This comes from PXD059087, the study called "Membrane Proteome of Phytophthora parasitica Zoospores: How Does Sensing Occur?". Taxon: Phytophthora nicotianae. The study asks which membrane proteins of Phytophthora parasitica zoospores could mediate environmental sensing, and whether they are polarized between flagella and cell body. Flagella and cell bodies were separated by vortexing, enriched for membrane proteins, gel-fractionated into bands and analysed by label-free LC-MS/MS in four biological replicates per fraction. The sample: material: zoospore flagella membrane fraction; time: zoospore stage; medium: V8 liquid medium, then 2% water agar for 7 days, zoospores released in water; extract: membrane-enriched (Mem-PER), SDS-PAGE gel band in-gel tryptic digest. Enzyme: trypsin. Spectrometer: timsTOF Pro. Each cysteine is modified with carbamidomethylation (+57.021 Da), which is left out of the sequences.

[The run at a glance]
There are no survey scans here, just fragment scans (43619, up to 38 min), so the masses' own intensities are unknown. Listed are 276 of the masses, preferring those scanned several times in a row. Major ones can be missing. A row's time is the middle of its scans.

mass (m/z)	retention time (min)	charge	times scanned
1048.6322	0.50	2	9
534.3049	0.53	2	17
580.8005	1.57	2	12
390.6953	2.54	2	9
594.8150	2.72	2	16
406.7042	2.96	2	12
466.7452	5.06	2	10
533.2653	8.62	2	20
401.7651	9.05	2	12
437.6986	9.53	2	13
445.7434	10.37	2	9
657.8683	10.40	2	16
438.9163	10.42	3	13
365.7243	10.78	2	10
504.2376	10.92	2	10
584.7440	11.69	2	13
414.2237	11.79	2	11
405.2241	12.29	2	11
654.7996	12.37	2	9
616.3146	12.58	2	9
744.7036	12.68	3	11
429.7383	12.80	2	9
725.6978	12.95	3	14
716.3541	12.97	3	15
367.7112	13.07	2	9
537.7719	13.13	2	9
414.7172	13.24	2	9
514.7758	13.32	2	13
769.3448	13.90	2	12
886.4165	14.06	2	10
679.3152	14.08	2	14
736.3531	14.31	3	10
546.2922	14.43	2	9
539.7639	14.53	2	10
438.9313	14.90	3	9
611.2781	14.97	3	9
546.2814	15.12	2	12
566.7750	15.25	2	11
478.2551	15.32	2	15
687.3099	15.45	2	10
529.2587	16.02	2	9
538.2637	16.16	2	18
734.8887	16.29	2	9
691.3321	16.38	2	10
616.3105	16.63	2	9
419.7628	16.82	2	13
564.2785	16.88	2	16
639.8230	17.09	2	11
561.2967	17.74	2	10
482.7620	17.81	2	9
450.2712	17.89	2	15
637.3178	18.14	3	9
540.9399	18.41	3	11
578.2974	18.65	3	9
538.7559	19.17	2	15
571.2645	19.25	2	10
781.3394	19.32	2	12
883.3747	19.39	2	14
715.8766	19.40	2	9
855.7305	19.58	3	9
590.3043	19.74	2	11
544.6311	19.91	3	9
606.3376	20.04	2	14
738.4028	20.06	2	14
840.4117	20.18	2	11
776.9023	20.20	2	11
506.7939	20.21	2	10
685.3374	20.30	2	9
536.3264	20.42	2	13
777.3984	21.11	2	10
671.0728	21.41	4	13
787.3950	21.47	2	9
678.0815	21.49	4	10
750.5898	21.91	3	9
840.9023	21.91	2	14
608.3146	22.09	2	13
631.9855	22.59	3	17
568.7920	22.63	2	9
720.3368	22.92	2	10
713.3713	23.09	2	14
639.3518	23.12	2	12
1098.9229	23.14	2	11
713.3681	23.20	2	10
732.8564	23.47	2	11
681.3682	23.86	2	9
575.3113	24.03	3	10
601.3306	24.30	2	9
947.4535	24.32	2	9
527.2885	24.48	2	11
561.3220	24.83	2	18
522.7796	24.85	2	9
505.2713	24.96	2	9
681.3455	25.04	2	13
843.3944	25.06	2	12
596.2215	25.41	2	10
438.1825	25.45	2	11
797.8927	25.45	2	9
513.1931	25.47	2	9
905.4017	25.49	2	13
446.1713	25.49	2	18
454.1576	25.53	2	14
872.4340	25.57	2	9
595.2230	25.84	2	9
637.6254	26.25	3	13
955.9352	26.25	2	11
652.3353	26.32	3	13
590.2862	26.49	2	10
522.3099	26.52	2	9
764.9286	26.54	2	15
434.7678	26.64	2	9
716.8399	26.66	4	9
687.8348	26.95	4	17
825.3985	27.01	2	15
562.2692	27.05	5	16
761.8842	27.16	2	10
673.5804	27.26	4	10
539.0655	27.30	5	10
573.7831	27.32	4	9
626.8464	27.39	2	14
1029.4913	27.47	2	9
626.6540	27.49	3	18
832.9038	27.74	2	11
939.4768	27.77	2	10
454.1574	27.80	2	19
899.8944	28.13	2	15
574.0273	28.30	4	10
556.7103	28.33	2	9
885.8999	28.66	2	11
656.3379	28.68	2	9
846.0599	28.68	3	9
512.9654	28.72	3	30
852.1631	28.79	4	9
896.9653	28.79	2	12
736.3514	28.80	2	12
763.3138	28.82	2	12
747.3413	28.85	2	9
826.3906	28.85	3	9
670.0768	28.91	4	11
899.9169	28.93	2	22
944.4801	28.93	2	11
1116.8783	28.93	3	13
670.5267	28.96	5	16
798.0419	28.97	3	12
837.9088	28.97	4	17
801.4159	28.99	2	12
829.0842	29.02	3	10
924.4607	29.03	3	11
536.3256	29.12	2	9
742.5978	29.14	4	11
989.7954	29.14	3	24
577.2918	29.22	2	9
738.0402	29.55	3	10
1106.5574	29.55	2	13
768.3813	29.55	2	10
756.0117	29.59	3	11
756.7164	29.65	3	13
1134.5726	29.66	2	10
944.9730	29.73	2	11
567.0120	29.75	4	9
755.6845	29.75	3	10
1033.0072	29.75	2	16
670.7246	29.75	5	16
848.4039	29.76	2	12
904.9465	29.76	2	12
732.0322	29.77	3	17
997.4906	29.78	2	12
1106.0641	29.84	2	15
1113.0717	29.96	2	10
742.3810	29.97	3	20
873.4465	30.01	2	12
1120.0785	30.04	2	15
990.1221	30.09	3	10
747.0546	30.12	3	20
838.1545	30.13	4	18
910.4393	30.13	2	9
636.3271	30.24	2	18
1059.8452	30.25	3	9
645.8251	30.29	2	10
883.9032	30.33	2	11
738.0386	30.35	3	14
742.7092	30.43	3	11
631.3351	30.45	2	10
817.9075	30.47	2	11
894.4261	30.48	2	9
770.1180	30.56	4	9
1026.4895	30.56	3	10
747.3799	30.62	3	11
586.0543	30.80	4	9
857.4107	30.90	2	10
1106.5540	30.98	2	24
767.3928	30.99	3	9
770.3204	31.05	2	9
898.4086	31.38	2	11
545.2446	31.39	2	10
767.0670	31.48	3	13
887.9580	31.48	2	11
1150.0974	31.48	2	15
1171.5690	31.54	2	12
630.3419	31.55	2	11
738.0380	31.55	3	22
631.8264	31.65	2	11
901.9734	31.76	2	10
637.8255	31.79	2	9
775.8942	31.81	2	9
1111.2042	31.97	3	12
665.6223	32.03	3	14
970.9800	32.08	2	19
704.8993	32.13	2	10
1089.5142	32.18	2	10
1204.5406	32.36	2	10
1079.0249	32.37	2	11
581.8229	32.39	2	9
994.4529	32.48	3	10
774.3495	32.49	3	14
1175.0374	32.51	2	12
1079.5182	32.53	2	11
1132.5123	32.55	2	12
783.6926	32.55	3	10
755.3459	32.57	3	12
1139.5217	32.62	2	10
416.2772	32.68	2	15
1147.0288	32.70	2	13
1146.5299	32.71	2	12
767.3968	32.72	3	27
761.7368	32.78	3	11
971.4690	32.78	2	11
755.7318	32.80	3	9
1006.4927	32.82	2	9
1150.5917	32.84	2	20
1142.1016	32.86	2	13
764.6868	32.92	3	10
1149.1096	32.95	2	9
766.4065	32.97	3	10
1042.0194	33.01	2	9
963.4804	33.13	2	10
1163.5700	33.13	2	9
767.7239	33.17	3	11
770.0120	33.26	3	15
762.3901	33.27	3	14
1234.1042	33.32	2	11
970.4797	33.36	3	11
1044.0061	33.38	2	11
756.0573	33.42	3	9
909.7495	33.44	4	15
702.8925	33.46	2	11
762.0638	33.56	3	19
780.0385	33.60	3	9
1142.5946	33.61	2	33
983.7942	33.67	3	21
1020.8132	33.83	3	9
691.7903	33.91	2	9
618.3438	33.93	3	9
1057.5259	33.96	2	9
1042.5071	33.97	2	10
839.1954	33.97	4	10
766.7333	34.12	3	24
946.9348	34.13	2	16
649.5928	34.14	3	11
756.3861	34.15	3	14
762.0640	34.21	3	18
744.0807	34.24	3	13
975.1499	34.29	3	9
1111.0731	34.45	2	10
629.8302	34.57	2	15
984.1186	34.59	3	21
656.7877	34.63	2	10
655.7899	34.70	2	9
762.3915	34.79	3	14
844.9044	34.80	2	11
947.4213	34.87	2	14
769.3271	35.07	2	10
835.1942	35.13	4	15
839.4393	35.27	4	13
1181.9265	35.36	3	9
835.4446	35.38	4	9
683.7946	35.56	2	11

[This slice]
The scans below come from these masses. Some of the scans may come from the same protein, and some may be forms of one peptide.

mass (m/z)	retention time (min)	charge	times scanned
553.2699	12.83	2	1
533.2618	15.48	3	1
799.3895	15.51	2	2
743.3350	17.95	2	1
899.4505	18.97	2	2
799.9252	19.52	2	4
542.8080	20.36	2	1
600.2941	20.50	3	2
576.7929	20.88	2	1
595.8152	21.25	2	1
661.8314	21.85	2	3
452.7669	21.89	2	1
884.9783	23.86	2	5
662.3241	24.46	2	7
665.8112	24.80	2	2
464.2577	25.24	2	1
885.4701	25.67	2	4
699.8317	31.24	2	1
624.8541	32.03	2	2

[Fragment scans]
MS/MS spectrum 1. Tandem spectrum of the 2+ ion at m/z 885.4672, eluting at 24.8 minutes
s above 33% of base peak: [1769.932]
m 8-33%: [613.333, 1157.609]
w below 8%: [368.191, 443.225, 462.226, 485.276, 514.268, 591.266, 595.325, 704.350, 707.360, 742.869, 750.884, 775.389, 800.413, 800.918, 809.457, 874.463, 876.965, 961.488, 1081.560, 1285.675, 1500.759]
Marked peaks: 462.226 is y(4); 591.266 is y(5) +E; 704.350 is y(6) +I; 775.389 is y(7) +A; 874.463 is y(8) +V; 961.488 is y(9) +S; 1157.609 is y(11) +PV; 1285.675 is y(12) +Q; 707.360 is y(13)²⁺ +Q; 1500.759 is y(14) +S; 750.884 is y(14)²⁺; 800.413 is y(15)²⁺ +V; 485.276 is b(5); 613.333 is b(6) +Q; 809.457 is b(8) +PV; 595.325 is b(6)-H2O; 876.965 is prec-NH3²⁺; 1769.932 is prec; 443.225 is int VSQQ
Match: VAVSQQPVSVAIEADQ[Deamidated]K - good
From: Peptidase C1A papain C-terminal domain-containing protein (L917_10703, W2KZW9)

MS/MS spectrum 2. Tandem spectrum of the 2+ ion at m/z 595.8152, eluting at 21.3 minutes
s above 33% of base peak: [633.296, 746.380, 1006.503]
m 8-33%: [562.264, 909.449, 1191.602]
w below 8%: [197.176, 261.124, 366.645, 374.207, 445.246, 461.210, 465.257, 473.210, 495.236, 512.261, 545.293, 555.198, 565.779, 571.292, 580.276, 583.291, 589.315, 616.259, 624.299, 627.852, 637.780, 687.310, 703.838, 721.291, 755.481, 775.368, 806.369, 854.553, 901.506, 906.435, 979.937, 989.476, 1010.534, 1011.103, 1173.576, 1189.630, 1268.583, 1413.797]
Marked peaks: 461.210 is y(4); 562.264 is y(5) +T; 633.296 is y(6) +A; 746.380 is y(7) +I; 909.449 is y(8) +Y; 1006.503 is y(9) +P; 445.246 is b(4); 616.259 is y(6)-NH3; 989.476 is y(9)-NH3; 495.236 is y(9)-NH3²⁺; 261.124 is int PY; 374.207 is int IPY
Match: AIPYIATNDGR - firm
From: 40S ribosomal protein S4 (AM587_10005782, W2J7R6)

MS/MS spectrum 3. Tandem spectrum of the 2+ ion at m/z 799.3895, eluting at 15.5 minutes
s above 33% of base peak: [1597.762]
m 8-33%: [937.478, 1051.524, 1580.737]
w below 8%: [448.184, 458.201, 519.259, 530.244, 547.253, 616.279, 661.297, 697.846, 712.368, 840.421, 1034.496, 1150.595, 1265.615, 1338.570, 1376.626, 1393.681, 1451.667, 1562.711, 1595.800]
Marked peaks: 712.368 is y(6); 840.421 is y(7) +Q; 937.478 is y(8) +P; 1051.524 is y(9) +N; 1150.595 is y(10) +V; 1265.615 is y(11) +D; 1393.681 is y(12) +Q; 448.184 is b(4); 547.253 is b(5) +V; 661.297 is b(6) +N; 1338.570 is b(12); 1451.667 is b(13) +L; 1034.496 is y(9)-NH3; 519.259 is a(5); 1597.762 is prec
Match: GFQDVNPQDEHALK - firm
From: Peptidase C1A papain C-terminal domain-containing protein (L917_10703, W2KZW9)

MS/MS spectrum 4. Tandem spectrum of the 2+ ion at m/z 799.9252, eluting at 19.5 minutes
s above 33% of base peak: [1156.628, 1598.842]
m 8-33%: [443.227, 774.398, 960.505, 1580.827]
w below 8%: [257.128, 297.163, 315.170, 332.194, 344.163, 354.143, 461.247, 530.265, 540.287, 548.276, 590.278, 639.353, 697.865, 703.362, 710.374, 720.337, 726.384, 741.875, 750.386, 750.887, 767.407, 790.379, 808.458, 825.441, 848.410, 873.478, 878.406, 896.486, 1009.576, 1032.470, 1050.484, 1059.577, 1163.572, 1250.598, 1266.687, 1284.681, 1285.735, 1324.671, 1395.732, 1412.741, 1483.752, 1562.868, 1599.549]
Marked peaks: 590.278 is y(5); 703.362 is y(6) +I; 774.398 is y(7) +A; 873.478 is y(8) +V; 960.505 is y(9) +S; 1059.577 is y(10) +V; 1156.628 is y(11) +P; 1284.681 is y(12) +Q; 1412.741 is y(13) +Q; 750.386 is y(14)²⁺ +S; 315.170 is b(3) +VSQ; 443.227 is b(4) +Q; 540.287 is b(5) +P; 639.353 is b(6) +V; 726.384 is b(7) +S; 825.441 is b(8) +V; 896.486 is b(9) +A; 1009.576 is b(10) +I; 1324.671 is b(13) +EAD; 1266.687 is y(12)-H2O; 1395.732 is y(13)-NH3; 697.865 is y(13)-H2O²⁺; 741.875 is y(14)-NH3²⁺; 1598.842 is prec; 257.128 is int QQ; 750.887 is y(14)²⁺+i
Match: VSQQPVSVAIEADQK - firm
From: Peptidase C1A papain C-terminal domain-containing protein (L917_10703, W2KZW9)

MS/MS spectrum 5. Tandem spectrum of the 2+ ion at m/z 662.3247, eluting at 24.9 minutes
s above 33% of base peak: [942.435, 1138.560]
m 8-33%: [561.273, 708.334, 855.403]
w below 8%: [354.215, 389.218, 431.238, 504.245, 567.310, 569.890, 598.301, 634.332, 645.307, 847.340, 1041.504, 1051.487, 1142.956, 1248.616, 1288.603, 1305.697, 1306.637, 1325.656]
Marked peaks: 389.218 is y(4); 504.245 is y(5) +N[Deamidated]; 708.334 is y(7) +FG; 855.403 is y(8) +F; 942.435 is y(9) +S; 1041.504 is y(10) +V; 1138.560 is y(11) +P; 1248.616 is y(12)-H2O; 598.301 is b(6)-H2O
Match: GQPVSFFGN[Deamidated]GNAK - firm
From: a variant or close relative of Peptidase C1A papain C-terminal domain-containing protein (L917_10703, W2KZW9)

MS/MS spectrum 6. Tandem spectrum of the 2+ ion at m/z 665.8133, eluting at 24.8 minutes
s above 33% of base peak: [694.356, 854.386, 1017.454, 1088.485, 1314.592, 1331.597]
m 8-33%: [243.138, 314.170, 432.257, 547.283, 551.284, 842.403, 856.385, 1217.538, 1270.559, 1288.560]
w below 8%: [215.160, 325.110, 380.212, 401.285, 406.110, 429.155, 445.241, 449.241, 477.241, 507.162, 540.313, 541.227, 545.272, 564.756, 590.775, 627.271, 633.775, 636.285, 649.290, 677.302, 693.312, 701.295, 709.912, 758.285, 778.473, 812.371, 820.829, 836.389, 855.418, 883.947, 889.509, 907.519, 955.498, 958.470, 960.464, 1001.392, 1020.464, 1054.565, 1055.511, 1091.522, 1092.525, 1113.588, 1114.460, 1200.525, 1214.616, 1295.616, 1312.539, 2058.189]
Marked peaks: 432.257 is y(4); 547.283 is y(5) +D; 694.356 is y(6) +F; 854.386 is y(7) +C; 1017.454 is y(8) +Y; 1088.485 is y(9) +A; 1217.538 is y(10) +E; 243.138 is b(2) +LE; 314.170 is b(3) +A; 477.241 is b(4) +Y; 836.389 is y(7)-H2O; 1200.525 is y(10)-NH3; 449.241 is a(4)
Match: LEAYCFDGVTR - firm
From: Eukaryotic translation initiation factor 4C (AM587_10004882, W2LRW7)

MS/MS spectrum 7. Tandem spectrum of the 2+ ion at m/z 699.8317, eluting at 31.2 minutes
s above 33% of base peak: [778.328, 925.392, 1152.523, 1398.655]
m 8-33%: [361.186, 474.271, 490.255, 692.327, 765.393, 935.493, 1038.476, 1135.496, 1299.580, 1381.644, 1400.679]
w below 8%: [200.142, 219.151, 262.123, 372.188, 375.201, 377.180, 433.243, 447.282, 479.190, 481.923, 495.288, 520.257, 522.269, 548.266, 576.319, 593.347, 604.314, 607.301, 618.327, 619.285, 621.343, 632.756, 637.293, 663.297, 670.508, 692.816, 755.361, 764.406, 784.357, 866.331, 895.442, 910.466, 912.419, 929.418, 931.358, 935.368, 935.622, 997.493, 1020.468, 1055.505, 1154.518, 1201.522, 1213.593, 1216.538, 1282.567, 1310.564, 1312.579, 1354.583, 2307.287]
Marked peaks: 433.243 is y(4); 548.266 is y(5) +D; 663.297 is y(6) +D; 778.328 is y(7) +D; 925.392 is y(8) +F; 1038.476 is y(9) +L; 1152.523 is y(10) +N; 1299.580 is y(11) +F; 361.186 is b(3) +VFN; 474.271 is b(4) +L; 621.343 is b(5) +F; 1020.468 is y(9)-H2O; 1135.496 is y(10)-NH3; 1282.567 is y(11)-NH3; 604.314 is b(5)-NH3; 219.151 is a(2); 593.347 is a(5); 1398.655 is prec; 375.201 is int FNL; 522.269 is int FNLF
Match: VFNLFDDDQTGK - firm
From: Calcium-dependent protein 4 (AM587_10007576, W2J830)

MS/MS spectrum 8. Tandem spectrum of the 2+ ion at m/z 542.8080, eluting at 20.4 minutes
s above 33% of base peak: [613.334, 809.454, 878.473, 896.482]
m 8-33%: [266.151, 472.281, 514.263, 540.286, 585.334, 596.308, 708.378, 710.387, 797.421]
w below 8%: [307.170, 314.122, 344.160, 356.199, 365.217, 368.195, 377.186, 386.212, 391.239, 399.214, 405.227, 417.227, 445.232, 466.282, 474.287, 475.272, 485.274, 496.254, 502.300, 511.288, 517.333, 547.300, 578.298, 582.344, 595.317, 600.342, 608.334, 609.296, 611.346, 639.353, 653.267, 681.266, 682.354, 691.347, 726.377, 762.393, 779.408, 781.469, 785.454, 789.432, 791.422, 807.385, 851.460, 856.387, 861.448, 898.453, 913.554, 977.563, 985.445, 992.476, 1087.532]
Relative to scan 1, the neutral mass is about 685.32 Da lighter. Shared peaks include scan 1's b(5), b(6) and b(8). Moved by the same mass: that scan's y(11) to 472.281 (y(5) here), y(12) to 600.342 (y(6) here).
Marked peaks: 472.281 is y(5); 600.342 is y(6) +Q; 485.274 is b(5); 613.334 is b(6) +Q; 710.387 is b(7) +P; 809.454 is b(8) +V; 896.482 is b(9) +S; 797.421 is y(8)-H2O; 595.317 is b(6)-H2O; 596.308 is b(6)-NH3; 878.473 is b(9)-H2O; 344.160 is int SQQ
Match: VAVSQQPVSVA - firm
From: Peptidase C1A papain C-terminal domain-containing protein (L917_10703, W2KZW9)

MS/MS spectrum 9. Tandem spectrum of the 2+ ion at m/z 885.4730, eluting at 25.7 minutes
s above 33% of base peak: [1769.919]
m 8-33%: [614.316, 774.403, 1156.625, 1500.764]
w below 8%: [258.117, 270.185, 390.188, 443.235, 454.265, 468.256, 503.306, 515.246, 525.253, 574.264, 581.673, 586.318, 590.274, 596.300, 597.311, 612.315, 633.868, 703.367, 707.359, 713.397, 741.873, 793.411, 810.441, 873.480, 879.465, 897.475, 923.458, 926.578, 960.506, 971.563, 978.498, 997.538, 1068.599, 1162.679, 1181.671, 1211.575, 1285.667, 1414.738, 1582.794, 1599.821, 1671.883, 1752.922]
The same precursor as scan 1. A modification may sit on another residue here, which would move the fragments between the two sites. Recurring here: that scan's y(12), y(13)²⁺ and y(14).
Marked peaks: 590.274 is y(5); 703.367 is y(6) +I; 774.403 is y(7) +A; 873.480 is y(8) +V; 960.506 is y(9) +S; 1156.625 is y(11) +PV; 1285.667 is y(12) +Q[Deamidated]; 707.359 is y(13)²⁺ +Q; 1500.764 is y(14) +S; 1599.821 is y(15) +V; 270.185 is b(3) +VAV; 614.316 is b(6) +SQQ[Deamidated]; 810.441 is b(8) +PV; 897.475 is b(9) +S; 443.235 is y(4)-H2O; 741.873 is y(14)-H2O²⁺; 1582.794 is y(15)-NH3; 468.256 is b(5)-NH3; 596.300 is b(6)-H2O; 793.411 is b(8)-NH3; 879.465 is b(9)-H2O; 454.265 is int PVSVA
Match: VAVSQQ[Deamidated]PVSVAIEADQK - good or VAVSQ[Deamidated]QPVSVAIEADQK - speculative
From: Peptidase C1A papain C-terminal domain-containing protein (L917_10703, W2KZW9)

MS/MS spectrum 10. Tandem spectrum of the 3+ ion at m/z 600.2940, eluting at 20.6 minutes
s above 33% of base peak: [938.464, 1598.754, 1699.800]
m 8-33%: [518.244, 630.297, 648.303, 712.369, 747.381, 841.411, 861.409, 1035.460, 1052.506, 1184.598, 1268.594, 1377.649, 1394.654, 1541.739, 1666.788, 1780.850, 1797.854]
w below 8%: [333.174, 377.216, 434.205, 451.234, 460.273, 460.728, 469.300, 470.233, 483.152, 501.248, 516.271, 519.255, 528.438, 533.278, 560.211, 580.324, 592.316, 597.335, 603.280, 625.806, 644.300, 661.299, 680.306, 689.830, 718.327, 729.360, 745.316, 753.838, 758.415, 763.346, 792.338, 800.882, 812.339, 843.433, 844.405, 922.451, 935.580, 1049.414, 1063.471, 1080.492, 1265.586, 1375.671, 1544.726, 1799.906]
Marked peaks: 597.335 is y(5); 712.369 is y(6) +D; 841.411 is y(7) +Q[Deamidated]; 938.464 is y(8) +P; 1052.506 is y(9) +N; 1394.654 is y(12) +QDV; 1541.739 is y(13) +F; 1598.754 is y(14) +G; 1699.800 is y(15) +T; 533.278 is b(5); 648.303 is b(6) +D; 747.381 is b(7) +V; 861.409 is b(8) +N; 460.728 is y(8)-H2O²⁺; 518.244 is y(9)-NH3²⁺; 1377.649 is y(12)-NH3; 630.297 is b(6)-H2O; 729.360 is b(7)-H2O; 434.205 is int TGFQ; 451.234 is int EHAL
Match: VTGFQDVNPQ[Deamidated]DEHALK - firm
From: Peptidase C1A papain C-terminal domain-containing protein (L917_10703, W2KZW9)

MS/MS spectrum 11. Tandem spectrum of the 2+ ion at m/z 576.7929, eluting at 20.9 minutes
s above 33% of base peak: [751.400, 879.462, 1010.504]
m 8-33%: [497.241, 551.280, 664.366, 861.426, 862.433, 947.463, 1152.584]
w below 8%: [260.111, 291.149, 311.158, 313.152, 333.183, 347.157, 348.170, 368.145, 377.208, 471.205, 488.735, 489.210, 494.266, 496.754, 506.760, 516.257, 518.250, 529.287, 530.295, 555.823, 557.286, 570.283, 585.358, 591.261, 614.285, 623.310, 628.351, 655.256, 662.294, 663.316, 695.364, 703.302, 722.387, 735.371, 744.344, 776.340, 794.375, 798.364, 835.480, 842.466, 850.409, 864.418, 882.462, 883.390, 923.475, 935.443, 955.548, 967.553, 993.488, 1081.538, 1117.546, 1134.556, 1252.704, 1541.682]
Marked peaks: 494.266 is y(4); 551.280 is y(5) +G; 664.366 is y(6) +L; 751.400 is y(7) +S; 879.462 is y(8) +Q; 1010.504 is y(9) +M; 1081.538 is y(10) +A; 489.210 is b(5); 935.443 is b(9); 862.433 is y(8)-NH3; 993.488 is y(9)-NH3; 496.754 is y(9)-H2O²⁺; 497.241 is y(9)-NH3²⁺; 471.205 is b(5)-H2O
Match: AAMQSLGFEAK - firm
From: Calcium-dependent protein 4 (AM587_10007576, W2J830)

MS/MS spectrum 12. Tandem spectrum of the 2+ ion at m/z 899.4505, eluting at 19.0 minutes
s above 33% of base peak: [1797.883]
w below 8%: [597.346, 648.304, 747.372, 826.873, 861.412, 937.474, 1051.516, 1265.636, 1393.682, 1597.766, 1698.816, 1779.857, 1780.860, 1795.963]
Relative to scan 10, this peptide measures about 0.97 Da lighter. Shared peaks include scan 10's b(6), b(7), b(8) and y(5). Shifted by that mass: scan 10's y(8) to 937.474, y(9) to 1051.516, y(12) to 1393.682, y(14) to 1597.766, y(15) to 1698.816.
Marked peaks: 597.346 is y(5); 937.474 is y(8) +PQD; 1051.516 is y(9) +N; 1265.636 is y(11) +DV; 1393.682 is y(12) +Q; 1597.766 is y(14) +GF; 1698.816 is y(15) +T; 648.304 is b(6); 747.372 is b(7) +V; 861.412 is b(8) +N; 1797.883 is prec
Match: VTGFQDVNPQDEHALK - firm
From: Peptidase C1A papain C-terminal domain-containing protein (L917_10703, W2KZW9)

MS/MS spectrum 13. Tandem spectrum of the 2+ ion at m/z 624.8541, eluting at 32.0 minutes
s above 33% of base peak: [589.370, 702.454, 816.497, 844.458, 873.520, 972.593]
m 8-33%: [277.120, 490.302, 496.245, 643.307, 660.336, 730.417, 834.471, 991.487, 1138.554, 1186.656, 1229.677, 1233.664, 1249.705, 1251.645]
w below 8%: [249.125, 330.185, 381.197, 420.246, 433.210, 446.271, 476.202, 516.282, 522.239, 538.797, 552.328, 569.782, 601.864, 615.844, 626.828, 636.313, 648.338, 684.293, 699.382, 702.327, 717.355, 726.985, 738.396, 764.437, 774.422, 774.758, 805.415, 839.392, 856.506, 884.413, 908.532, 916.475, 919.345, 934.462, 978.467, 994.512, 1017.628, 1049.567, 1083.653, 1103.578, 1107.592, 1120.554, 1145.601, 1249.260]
Marked peaks: 490.302 is y(4); 589.370 is y(5) +V; 702.454 is y(6) +L; 816.497 is y(7) +N; 873.520 is y(8) +G; 972.593 is y(9) +V; 277.120 is b(2) +FE; 433.210 is b(4) +VG; 660.336 is b(6) +NL; 643.307 is b(6)-NH3; 249.125 is a(2); 615.844 is prec-H2O²⁺
Match: FEVGNLVTITR - firm
From: 40S ribosomal protein S4 (AM587_10005782, W2J7R6)

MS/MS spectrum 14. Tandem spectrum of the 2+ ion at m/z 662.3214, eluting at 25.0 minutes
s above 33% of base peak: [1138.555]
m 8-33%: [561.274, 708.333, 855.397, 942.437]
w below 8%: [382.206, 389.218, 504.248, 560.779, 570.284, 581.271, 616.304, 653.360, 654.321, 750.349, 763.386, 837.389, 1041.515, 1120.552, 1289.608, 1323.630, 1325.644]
Same precursor as scan 5 and at about the same time. Shared peaks include that scan's y(4), y(5), y(7), y(8), y(9), y(10) and y(11).
Marked peaks: 389.218 is y(4); 504.248 is y(5) +N[Deamidated]; 708.333 is y(7) +FG; 855.397 is y(8) +F; 942.437 is y(9) +S; 1041.515 is y(10) +V; 1138.555 is y(11) +P; 382.206 is b(4); 616.304 is b(6) +SF; 763.386 is b(7) +F; 1120.552 is y(11)-H2O; 560.779 is y(11)-H2O²⁺; 561.274 is y(11)-NH3²⁺; 1323.630 is prec
Match: GQPVSFFGN[Deamidated]GNAK - firm
From: a variant or close relative of Peptidase C1A papain C-terminal domain-containing protein (L917_10703, W2KZW9)

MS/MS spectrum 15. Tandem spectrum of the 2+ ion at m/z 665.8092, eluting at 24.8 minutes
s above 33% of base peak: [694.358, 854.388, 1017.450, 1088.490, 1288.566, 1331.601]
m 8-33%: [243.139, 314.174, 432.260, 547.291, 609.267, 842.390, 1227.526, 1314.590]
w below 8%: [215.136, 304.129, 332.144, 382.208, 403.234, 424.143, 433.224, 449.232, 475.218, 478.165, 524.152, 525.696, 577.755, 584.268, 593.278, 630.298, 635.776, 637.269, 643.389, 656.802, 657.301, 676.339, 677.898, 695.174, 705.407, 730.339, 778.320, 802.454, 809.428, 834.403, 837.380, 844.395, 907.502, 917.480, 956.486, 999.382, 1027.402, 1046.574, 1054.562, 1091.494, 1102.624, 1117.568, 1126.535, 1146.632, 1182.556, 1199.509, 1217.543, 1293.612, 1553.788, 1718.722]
The same precursor as scan 6 and at about the same time. The peaks in common include scan 6's b(3), y(4), y(5), y(6), y(7), y(8), y(9) and y(10).
Marked peaks: 432.260 is y(4); 547.291 is y(5) +D; 694.358 is y(6) +F; 854.388 is y(7) +C; 1017.450 is y(8) +Y; 1088.490 is y(9) +A; 1217.543 is y(10) +E; 609.267 is y(10)²⁺; 243.139 is b(2) +LE; 314.174 is b(3) +A; 637.269 is b(5) +YC; 676.339 is y(6)-H2O; 1199.509 is y(10)-H2O; 656.802 is prec-H2O²⁺; 657.301 is prec-NH3²⁺
Match: LEAYCFDGVTR - firm
From: Eukaryotic translation initiation factor 4C (AM587_10004882, W2LRW7)

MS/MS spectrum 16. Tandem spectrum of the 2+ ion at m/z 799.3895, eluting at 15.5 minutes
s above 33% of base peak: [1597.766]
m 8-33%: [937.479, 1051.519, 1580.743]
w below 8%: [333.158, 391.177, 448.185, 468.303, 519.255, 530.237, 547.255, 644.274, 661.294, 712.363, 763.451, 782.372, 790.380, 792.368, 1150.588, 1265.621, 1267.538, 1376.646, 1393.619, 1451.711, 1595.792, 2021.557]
Same precursor as scan 3 and at about the same time. Recurring here: scan 3's b(4), b(5), b(6), y(6), y(8), y(9), y(10) and y(11).
Marked peaks: 712.363 is y(6); 937.479 is y(8) +PQ; 1051.519 is y(9) +N; 1150.588 is y(10) +V; 1265.621 is y(11) +D; 333.158 is b(3) +GFQ; 448.185 is b(4) +D; 547.255 is b(5) +V; 661.294 is b(6) +N; 1267.538 is b(11); 1376.646 is y(12)-NH3; 644.274 is b(6)-NH3; 519.255 is a(5); 790.380 is prec-H2O²⁺; 1597.766 is prec
Match: GFQDVNPQDEHALK - good
From: Peptidase C1A papain C-terminal domain-containing protein (L917_10703, W2KZW9)

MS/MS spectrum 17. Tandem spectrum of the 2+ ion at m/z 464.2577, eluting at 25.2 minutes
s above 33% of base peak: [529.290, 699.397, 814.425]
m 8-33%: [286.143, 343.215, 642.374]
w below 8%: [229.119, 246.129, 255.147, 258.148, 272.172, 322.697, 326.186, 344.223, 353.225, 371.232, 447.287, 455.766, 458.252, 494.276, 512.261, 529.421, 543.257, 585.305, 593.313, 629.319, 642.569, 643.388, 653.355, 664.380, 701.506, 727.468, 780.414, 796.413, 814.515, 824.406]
Marked peaks: 272.172 is y(2) +PR; 529.290 is y(4) +WA; 642.374 is y(5) +I; 699.397 is y(6) +G; 814.425 is y(7) +D; 229.119 is b(2) +LD; 286.143 is b(3) +G; 585.305 is b(5) +IW; 255.147 is y(2)-NH3; 326.186 is y(3)-NH3; 512.261 is y(4)-NH3; 796.413 is y(7)-H2O; 258.148 is a(3)
Match: LDGIWAPR - firm
From: 40S ribosomal protein S4 (AM587_10005782, W2J7R6)

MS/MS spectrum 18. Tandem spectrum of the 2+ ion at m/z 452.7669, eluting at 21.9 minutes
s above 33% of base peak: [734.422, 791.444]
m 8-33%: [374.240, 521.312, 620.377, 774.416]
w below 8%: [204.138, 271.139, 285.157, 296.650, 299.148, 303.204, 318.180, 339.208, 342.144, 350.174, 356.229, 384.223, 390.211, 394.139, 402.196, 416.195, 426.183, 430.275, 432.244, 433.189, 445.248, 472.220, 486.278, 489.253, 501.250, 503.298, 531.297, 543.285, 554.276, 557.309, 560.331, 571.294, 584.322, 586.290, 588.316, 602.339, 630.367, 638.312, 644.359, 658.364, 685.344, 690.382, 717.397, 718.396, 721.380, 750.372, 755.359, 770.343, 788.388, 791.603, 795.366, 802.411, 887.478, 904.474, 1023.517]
Marked peaks: 204.138 is y(2) +GK; 303.204 is y(3) +V; 374.240 is y(4) +A; 521.312 is y(5) +F; 620.377 is y(6) +V; 734.422 is y(7) +N; 791.444 is y(8) +G; 285.157 is b(3) +LGN; 384.223 is b(4) +V; 531.297 is b(5) +F; 602.339 is b(6) +A; 356.229 is y(4)-H2O; 717.397 is y(7)-NH3; 774.416 is y(8)-NH3; 584.322 is b(6)-H2O; 503.298 is a(5); 271.139 is int GNV; 318.180 is int VFA
Match: LGNVFAVGK - firm
From: 40S ribosomal protein S4 (AM587_10005782, W2J7R6)

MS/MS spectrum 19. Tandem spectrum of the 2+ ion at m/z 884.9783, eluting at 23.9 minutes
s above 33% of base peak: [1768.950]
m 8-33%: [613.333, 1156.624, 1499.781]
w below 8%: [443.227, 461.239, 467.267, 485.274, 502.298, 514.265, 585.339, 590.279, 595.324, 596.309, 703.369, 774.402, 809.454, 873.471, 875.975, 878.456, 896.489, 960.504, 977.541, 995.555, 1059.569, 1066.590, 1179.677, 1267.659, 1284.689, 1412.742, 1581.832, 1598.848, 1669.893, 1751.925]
Compared with scan 1, this peptide measures about 0.98 Da lighter. Shared peaks include that scan's b(5), b(6) and b(8). Shifted by that mass: that scan's y(4) to 461.239, y(5) to 590.279, y(6) to 703.369, y(7) to 774.402, y(8) to 873.471.
Marked peaks: 461.239 is y(4); 590.279 is y(5) +E; 703.369 is y(6) +I; 774.402 is y(7) +A; 873.471 is y(8) +V; 960.504 is y(9) +S; 1059.569 is y(10) +V; 1156.624 is y(11) +P; 1284.689 is y(12) +Q; 1412.742 is y(13) +Q; 1499.781 is y(14) +S; 1598.848 is y(15) +V; 1669.893 is y(16) +A; 485.274 is b(5); 613.333 is b(6) +Q; 809.454 is b(8) +PV; 896.489 is b(9) +S; 995.555 is b(10) +V; 1066.590 is b(11) +A; 1179.677 is b(12) +I; 443.227 is y(4)-H2O; 1267.659 is y(12)-NH3; 1581.832 is y(15)-NH3; 467.267 is b(5)-H2O; 595.324 is b(6)-H2O; 596.309 is b(6)-NH3; 977.541 is b(10)-H2O; 585.339 is a(6); 875.975 is prec-H2O²⁺; 1768.950 is prec
Match: VAVSQQPVSVAIEADQK - firm
From: Peptidase C1A papain C-terminal domain-containing protein (L917_10703, W2KZW9)

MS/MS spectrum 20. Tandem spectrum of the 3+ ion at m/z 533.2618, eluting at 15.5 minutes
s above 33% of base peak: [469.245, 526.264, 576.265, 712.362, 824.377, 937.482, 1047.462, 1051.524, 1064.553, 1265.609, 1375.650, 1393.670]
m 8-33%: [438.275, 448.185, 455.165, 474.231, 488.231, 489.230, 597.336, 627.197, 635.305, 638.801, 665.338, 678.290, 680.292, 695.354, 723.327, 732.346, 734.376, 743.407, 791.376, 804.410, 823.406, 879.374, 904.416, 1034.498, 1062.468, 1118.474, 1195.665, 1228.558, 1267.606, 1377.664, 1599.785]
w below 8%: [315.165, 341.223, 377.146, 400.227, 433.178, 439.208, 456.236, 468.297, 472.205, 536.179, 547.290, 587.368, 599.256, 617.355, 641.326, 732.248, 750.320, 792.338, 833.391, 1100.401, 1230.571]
The same neutral mass as scan 3, at another charge and at about the same time. Shared peaks include that scan's b(4), y(6), y(8), y(9), y(11) and y(12).
Marked peaks: 468.297 is y(4); 597.336 is y(5) +E; 712.362 is y(6) +D; 937.482 is y(8) +PQ; 469.245 is y(8)²⁺; 1051.524 is y(9) +N; 526.264 is y(9)²⁺; 1265.609 is y(11) +DV; 1393.670 is y(12) +Q; 448.185 is b(4); 823.406 is y(7)-NH3; 1034.498 is y(9)-NH3; 1375.650 is y(12)-H2O; 678.290 is int PQDEHA
Match: GFQDVNPQDEHALK - firm
From: Peptidase C1A papain C-terminal domain-containing protein (L917_10703, W2KZW9)

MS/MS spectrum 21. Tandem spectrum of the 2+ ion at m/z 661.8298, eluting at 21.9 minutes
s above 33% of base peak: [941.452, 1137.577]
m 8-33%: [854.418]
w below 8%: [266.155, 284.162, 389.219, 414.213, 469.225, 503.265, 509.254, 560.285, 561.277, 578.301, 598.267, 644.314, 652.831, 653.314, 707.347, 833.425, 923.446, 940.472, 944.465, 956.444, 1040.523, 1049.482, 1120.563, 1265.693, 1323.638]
Relative to scan 14, this peptide measures about 0.98 Da lighter. Shared peaks include scan 14's y(4). Moved by the same mass: scan 14's y(5) to 503.265, y(7) to 707.347, y(8) to 854.418, y(9) to 941.452, y(10) to 1040.523.
Marked peaks: 389.219 is y(4); 503.265 is y(5) +N; 560.285 is y(6) +G; 707.347 is y(7) +F; 854.418 is y(8) +F; 941.452 is y(9) +S; 1040.523 is y(10) +V; 1137.577 is y(11) +P; 923.446 is y(9)-H2O; 1120.563 is y(11)-NH3; 652.831 is prec-H2O²⁺; 653.314 is prec-NH3²⁺; 284.162 is int PVS; 578.301 is int PVSFF
Match: GQPVSFFGNGNAK - firm
From: a variant or close relative of Peptidase C1A papain C-terminal domain-containing protein (L917_10703, W2KZW9)

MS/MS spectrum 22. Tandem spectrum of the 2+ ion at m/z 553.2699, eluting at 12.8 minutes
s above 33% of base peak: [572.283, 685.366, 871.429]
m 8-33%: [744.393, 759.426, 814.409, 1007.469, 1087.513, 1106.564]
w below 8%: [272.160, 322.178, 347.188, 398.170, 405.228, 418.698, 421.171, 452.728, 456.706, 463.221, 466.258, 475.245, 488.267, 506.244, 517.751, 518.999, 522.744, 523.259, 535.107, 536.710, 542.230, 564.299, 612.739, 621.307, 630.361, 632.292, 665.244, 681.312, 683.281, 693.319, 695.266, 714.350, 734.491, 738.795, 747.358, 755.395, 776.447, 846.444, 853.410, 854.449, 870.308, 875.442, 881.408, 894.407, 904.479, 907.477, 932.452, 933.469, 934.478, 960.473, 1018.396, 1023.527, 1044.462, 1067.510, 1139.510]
Marked peaks: 572.283 is y(5); 685.366 is y(6) +L; 814.409 is y(7) +E; 871.429 is y(8) +G; 517.751 is y(9)²⁺ +Y; 421.171 is b(4); 398.170 is int PDNA; 463.221 is int YGEL
Match: AYGELPDNAR - firm
From: Eukaryotic translation initiation factor 4C (AM587_10004882, W2LRW7)

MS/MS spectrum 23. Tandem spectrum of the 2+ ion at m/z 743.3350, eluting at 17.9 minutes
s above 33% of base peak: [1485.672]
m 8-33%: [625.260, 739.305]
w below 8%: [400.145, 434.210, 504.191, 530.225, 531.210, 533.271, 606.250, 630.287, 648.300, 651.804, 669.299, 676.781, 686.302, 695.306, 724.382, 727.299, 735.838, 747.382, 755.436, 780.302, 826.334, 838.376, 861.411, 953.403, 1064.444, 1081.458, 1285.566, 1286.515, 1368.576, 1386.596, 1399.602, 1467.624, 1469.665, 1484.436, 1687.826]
Compared with scan 12, this peptide measures about 312.23 Da lighter. Recurring here: scan 12's b(6), b(7) and b(8). Shifted by that mass: scan 12's y(11) to 953.403 (y(8) here), y(12) to 1081.458 (y(9) here), y(15) to 1386.596 (y(12) here).
Marked peaks: 400.145 is y(3) +DEH; 625.260 is y(5) +PQ; 739.305 is y(6) +N; 838.376 is y(7) +V; 953.403 is y(8) +D; 1081.458 is y(9) +Q; 1285.566 is y(11) +GF; 1386.596 is y(12) +T; 533.271 is b(5); 648.300 is b(6) +D; 747.382 is b(7) +V; 861.411 is b(8) +N; 1064.444 is y(9)-NH3; 606.250 is y(10)-NH3²⁺; 1368.576 is y(12)-H2O; 630.287 is b(6)-H2O; 1485.672 is prec
Match: VTGFQDVNPQDEH - firm
From: Peptidase C1A papain C-terminal domain-containing protein (L917_10703, W2KZW9)

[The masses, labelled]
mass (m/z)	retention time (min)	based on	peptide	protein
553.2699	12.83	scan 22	AYGELPDNAR	Eukaryotic translation initiation factor 4C (W2LRW7)
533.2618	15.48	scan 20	GFQDVNPQDEHALK	Peptidase C1A papain C-terminal domain-containing protein (W2KZW9)
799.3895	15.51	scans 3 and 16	GFQDVNPQDEHALK	Peptidase C1A papain C-terminal domain-containing protein (W2KZW9)
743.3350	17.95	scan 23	VTGFQDVNPQDEH	Peptidase C1A papain C-terminal domain-containing protein (W2KZW9)
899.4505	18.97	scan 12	VTGFQDVNPQDEHALK	Peptidase C1A papain C-terminal domain-containing protein (W2KZW9)
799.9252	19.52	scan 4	VSQQPVSVAIEADQK	Peptidase C1A papain C-terminal domain-containing protein (W2KZW9)
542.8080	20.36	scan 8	VAVSQQPVSVA	Peptidase C1A papain C-terminal domain-containing protein (W2KZW9)
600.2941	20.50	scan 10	VTGFQDVNPQ[Deamidated]DEHALK	Peptidase C1A papain C-terminal domain-containing protein (W2KZW9)
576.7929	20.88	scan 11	AAMQSLGFEAK	Calcium-dependent protein 4 (W2J830)
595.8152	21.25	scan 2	AIPYIATNDGR	40S ribosomal protein S4 (W2J7R6)
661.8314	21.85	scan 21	GQPVSFFGNGNAK	a variant or close relative of Peptidase C1A papain C-terminal domain-containing protein (W2KZW9)
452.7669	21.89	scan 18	LGNVFAVGK	40S ribosomal protein S4 (W2J7R6)
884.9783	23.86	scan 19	VAVSQQPVSVAIEADQK	Peptidase C1A papain C-terminal domain-containing protein (W2KZW9)
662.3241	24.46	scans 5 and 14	GQPVSFFGN[Deamidated]GNAK	a variant or close relative of Peptidase C1A papain C-terminal domain-containing protein (W2KZW9)
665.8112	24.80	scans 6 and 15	LEAYCFDGVTR	Eukaryotic translation initiation factor 4C (W2LRW7)
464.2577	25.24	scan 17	LDGIWAPR	40S ribosomal protein S4 (W2J7R6)
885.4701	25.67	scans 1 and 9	VAVSQQPVSVAIEADQ[Deamidated]K	Peptidase C1A papain C-terminal domain-containing protein (W2KZW9)
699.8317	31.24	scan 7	VFNLFDDDQTGK	Calcium-dependent protein 4 (W2J830)
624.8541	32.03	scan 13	FEVGNLVTITR	40S ribosomal protein S4 (W2J7R6)

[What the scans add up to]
- Scans 1, 3, 4, 5, 8, 9, 10, 12, 14, 16, 19, 20, 21 and 23: 7 peptides of Peptidase C1A papain C-terminal domain-containing protein (L917_10703, W2KZW9) or of its close relatives.
- Scans 2, 13, 17 and 18: 4 peptides of 40S ribosomal protein S4 (AM587_10005782, W2J7R6). These scans cover residues 23-30, 135-145, 175-185 and 222-230 of its 261 residues.
- Scans 6, 15 and 22: 2 peptides of Eukaryotic translation initiation factor 4C (AM587_10004882, W2LRW7). These scans cover residues 47-57 and 105-114 of its 139 residues.
- Scans 7 and 11: 2 peptides of Calcium-dependent protein 4 (AM587_10007576, W2J830). These scans cover residues 49-59 and 103-114 of its 166 residues.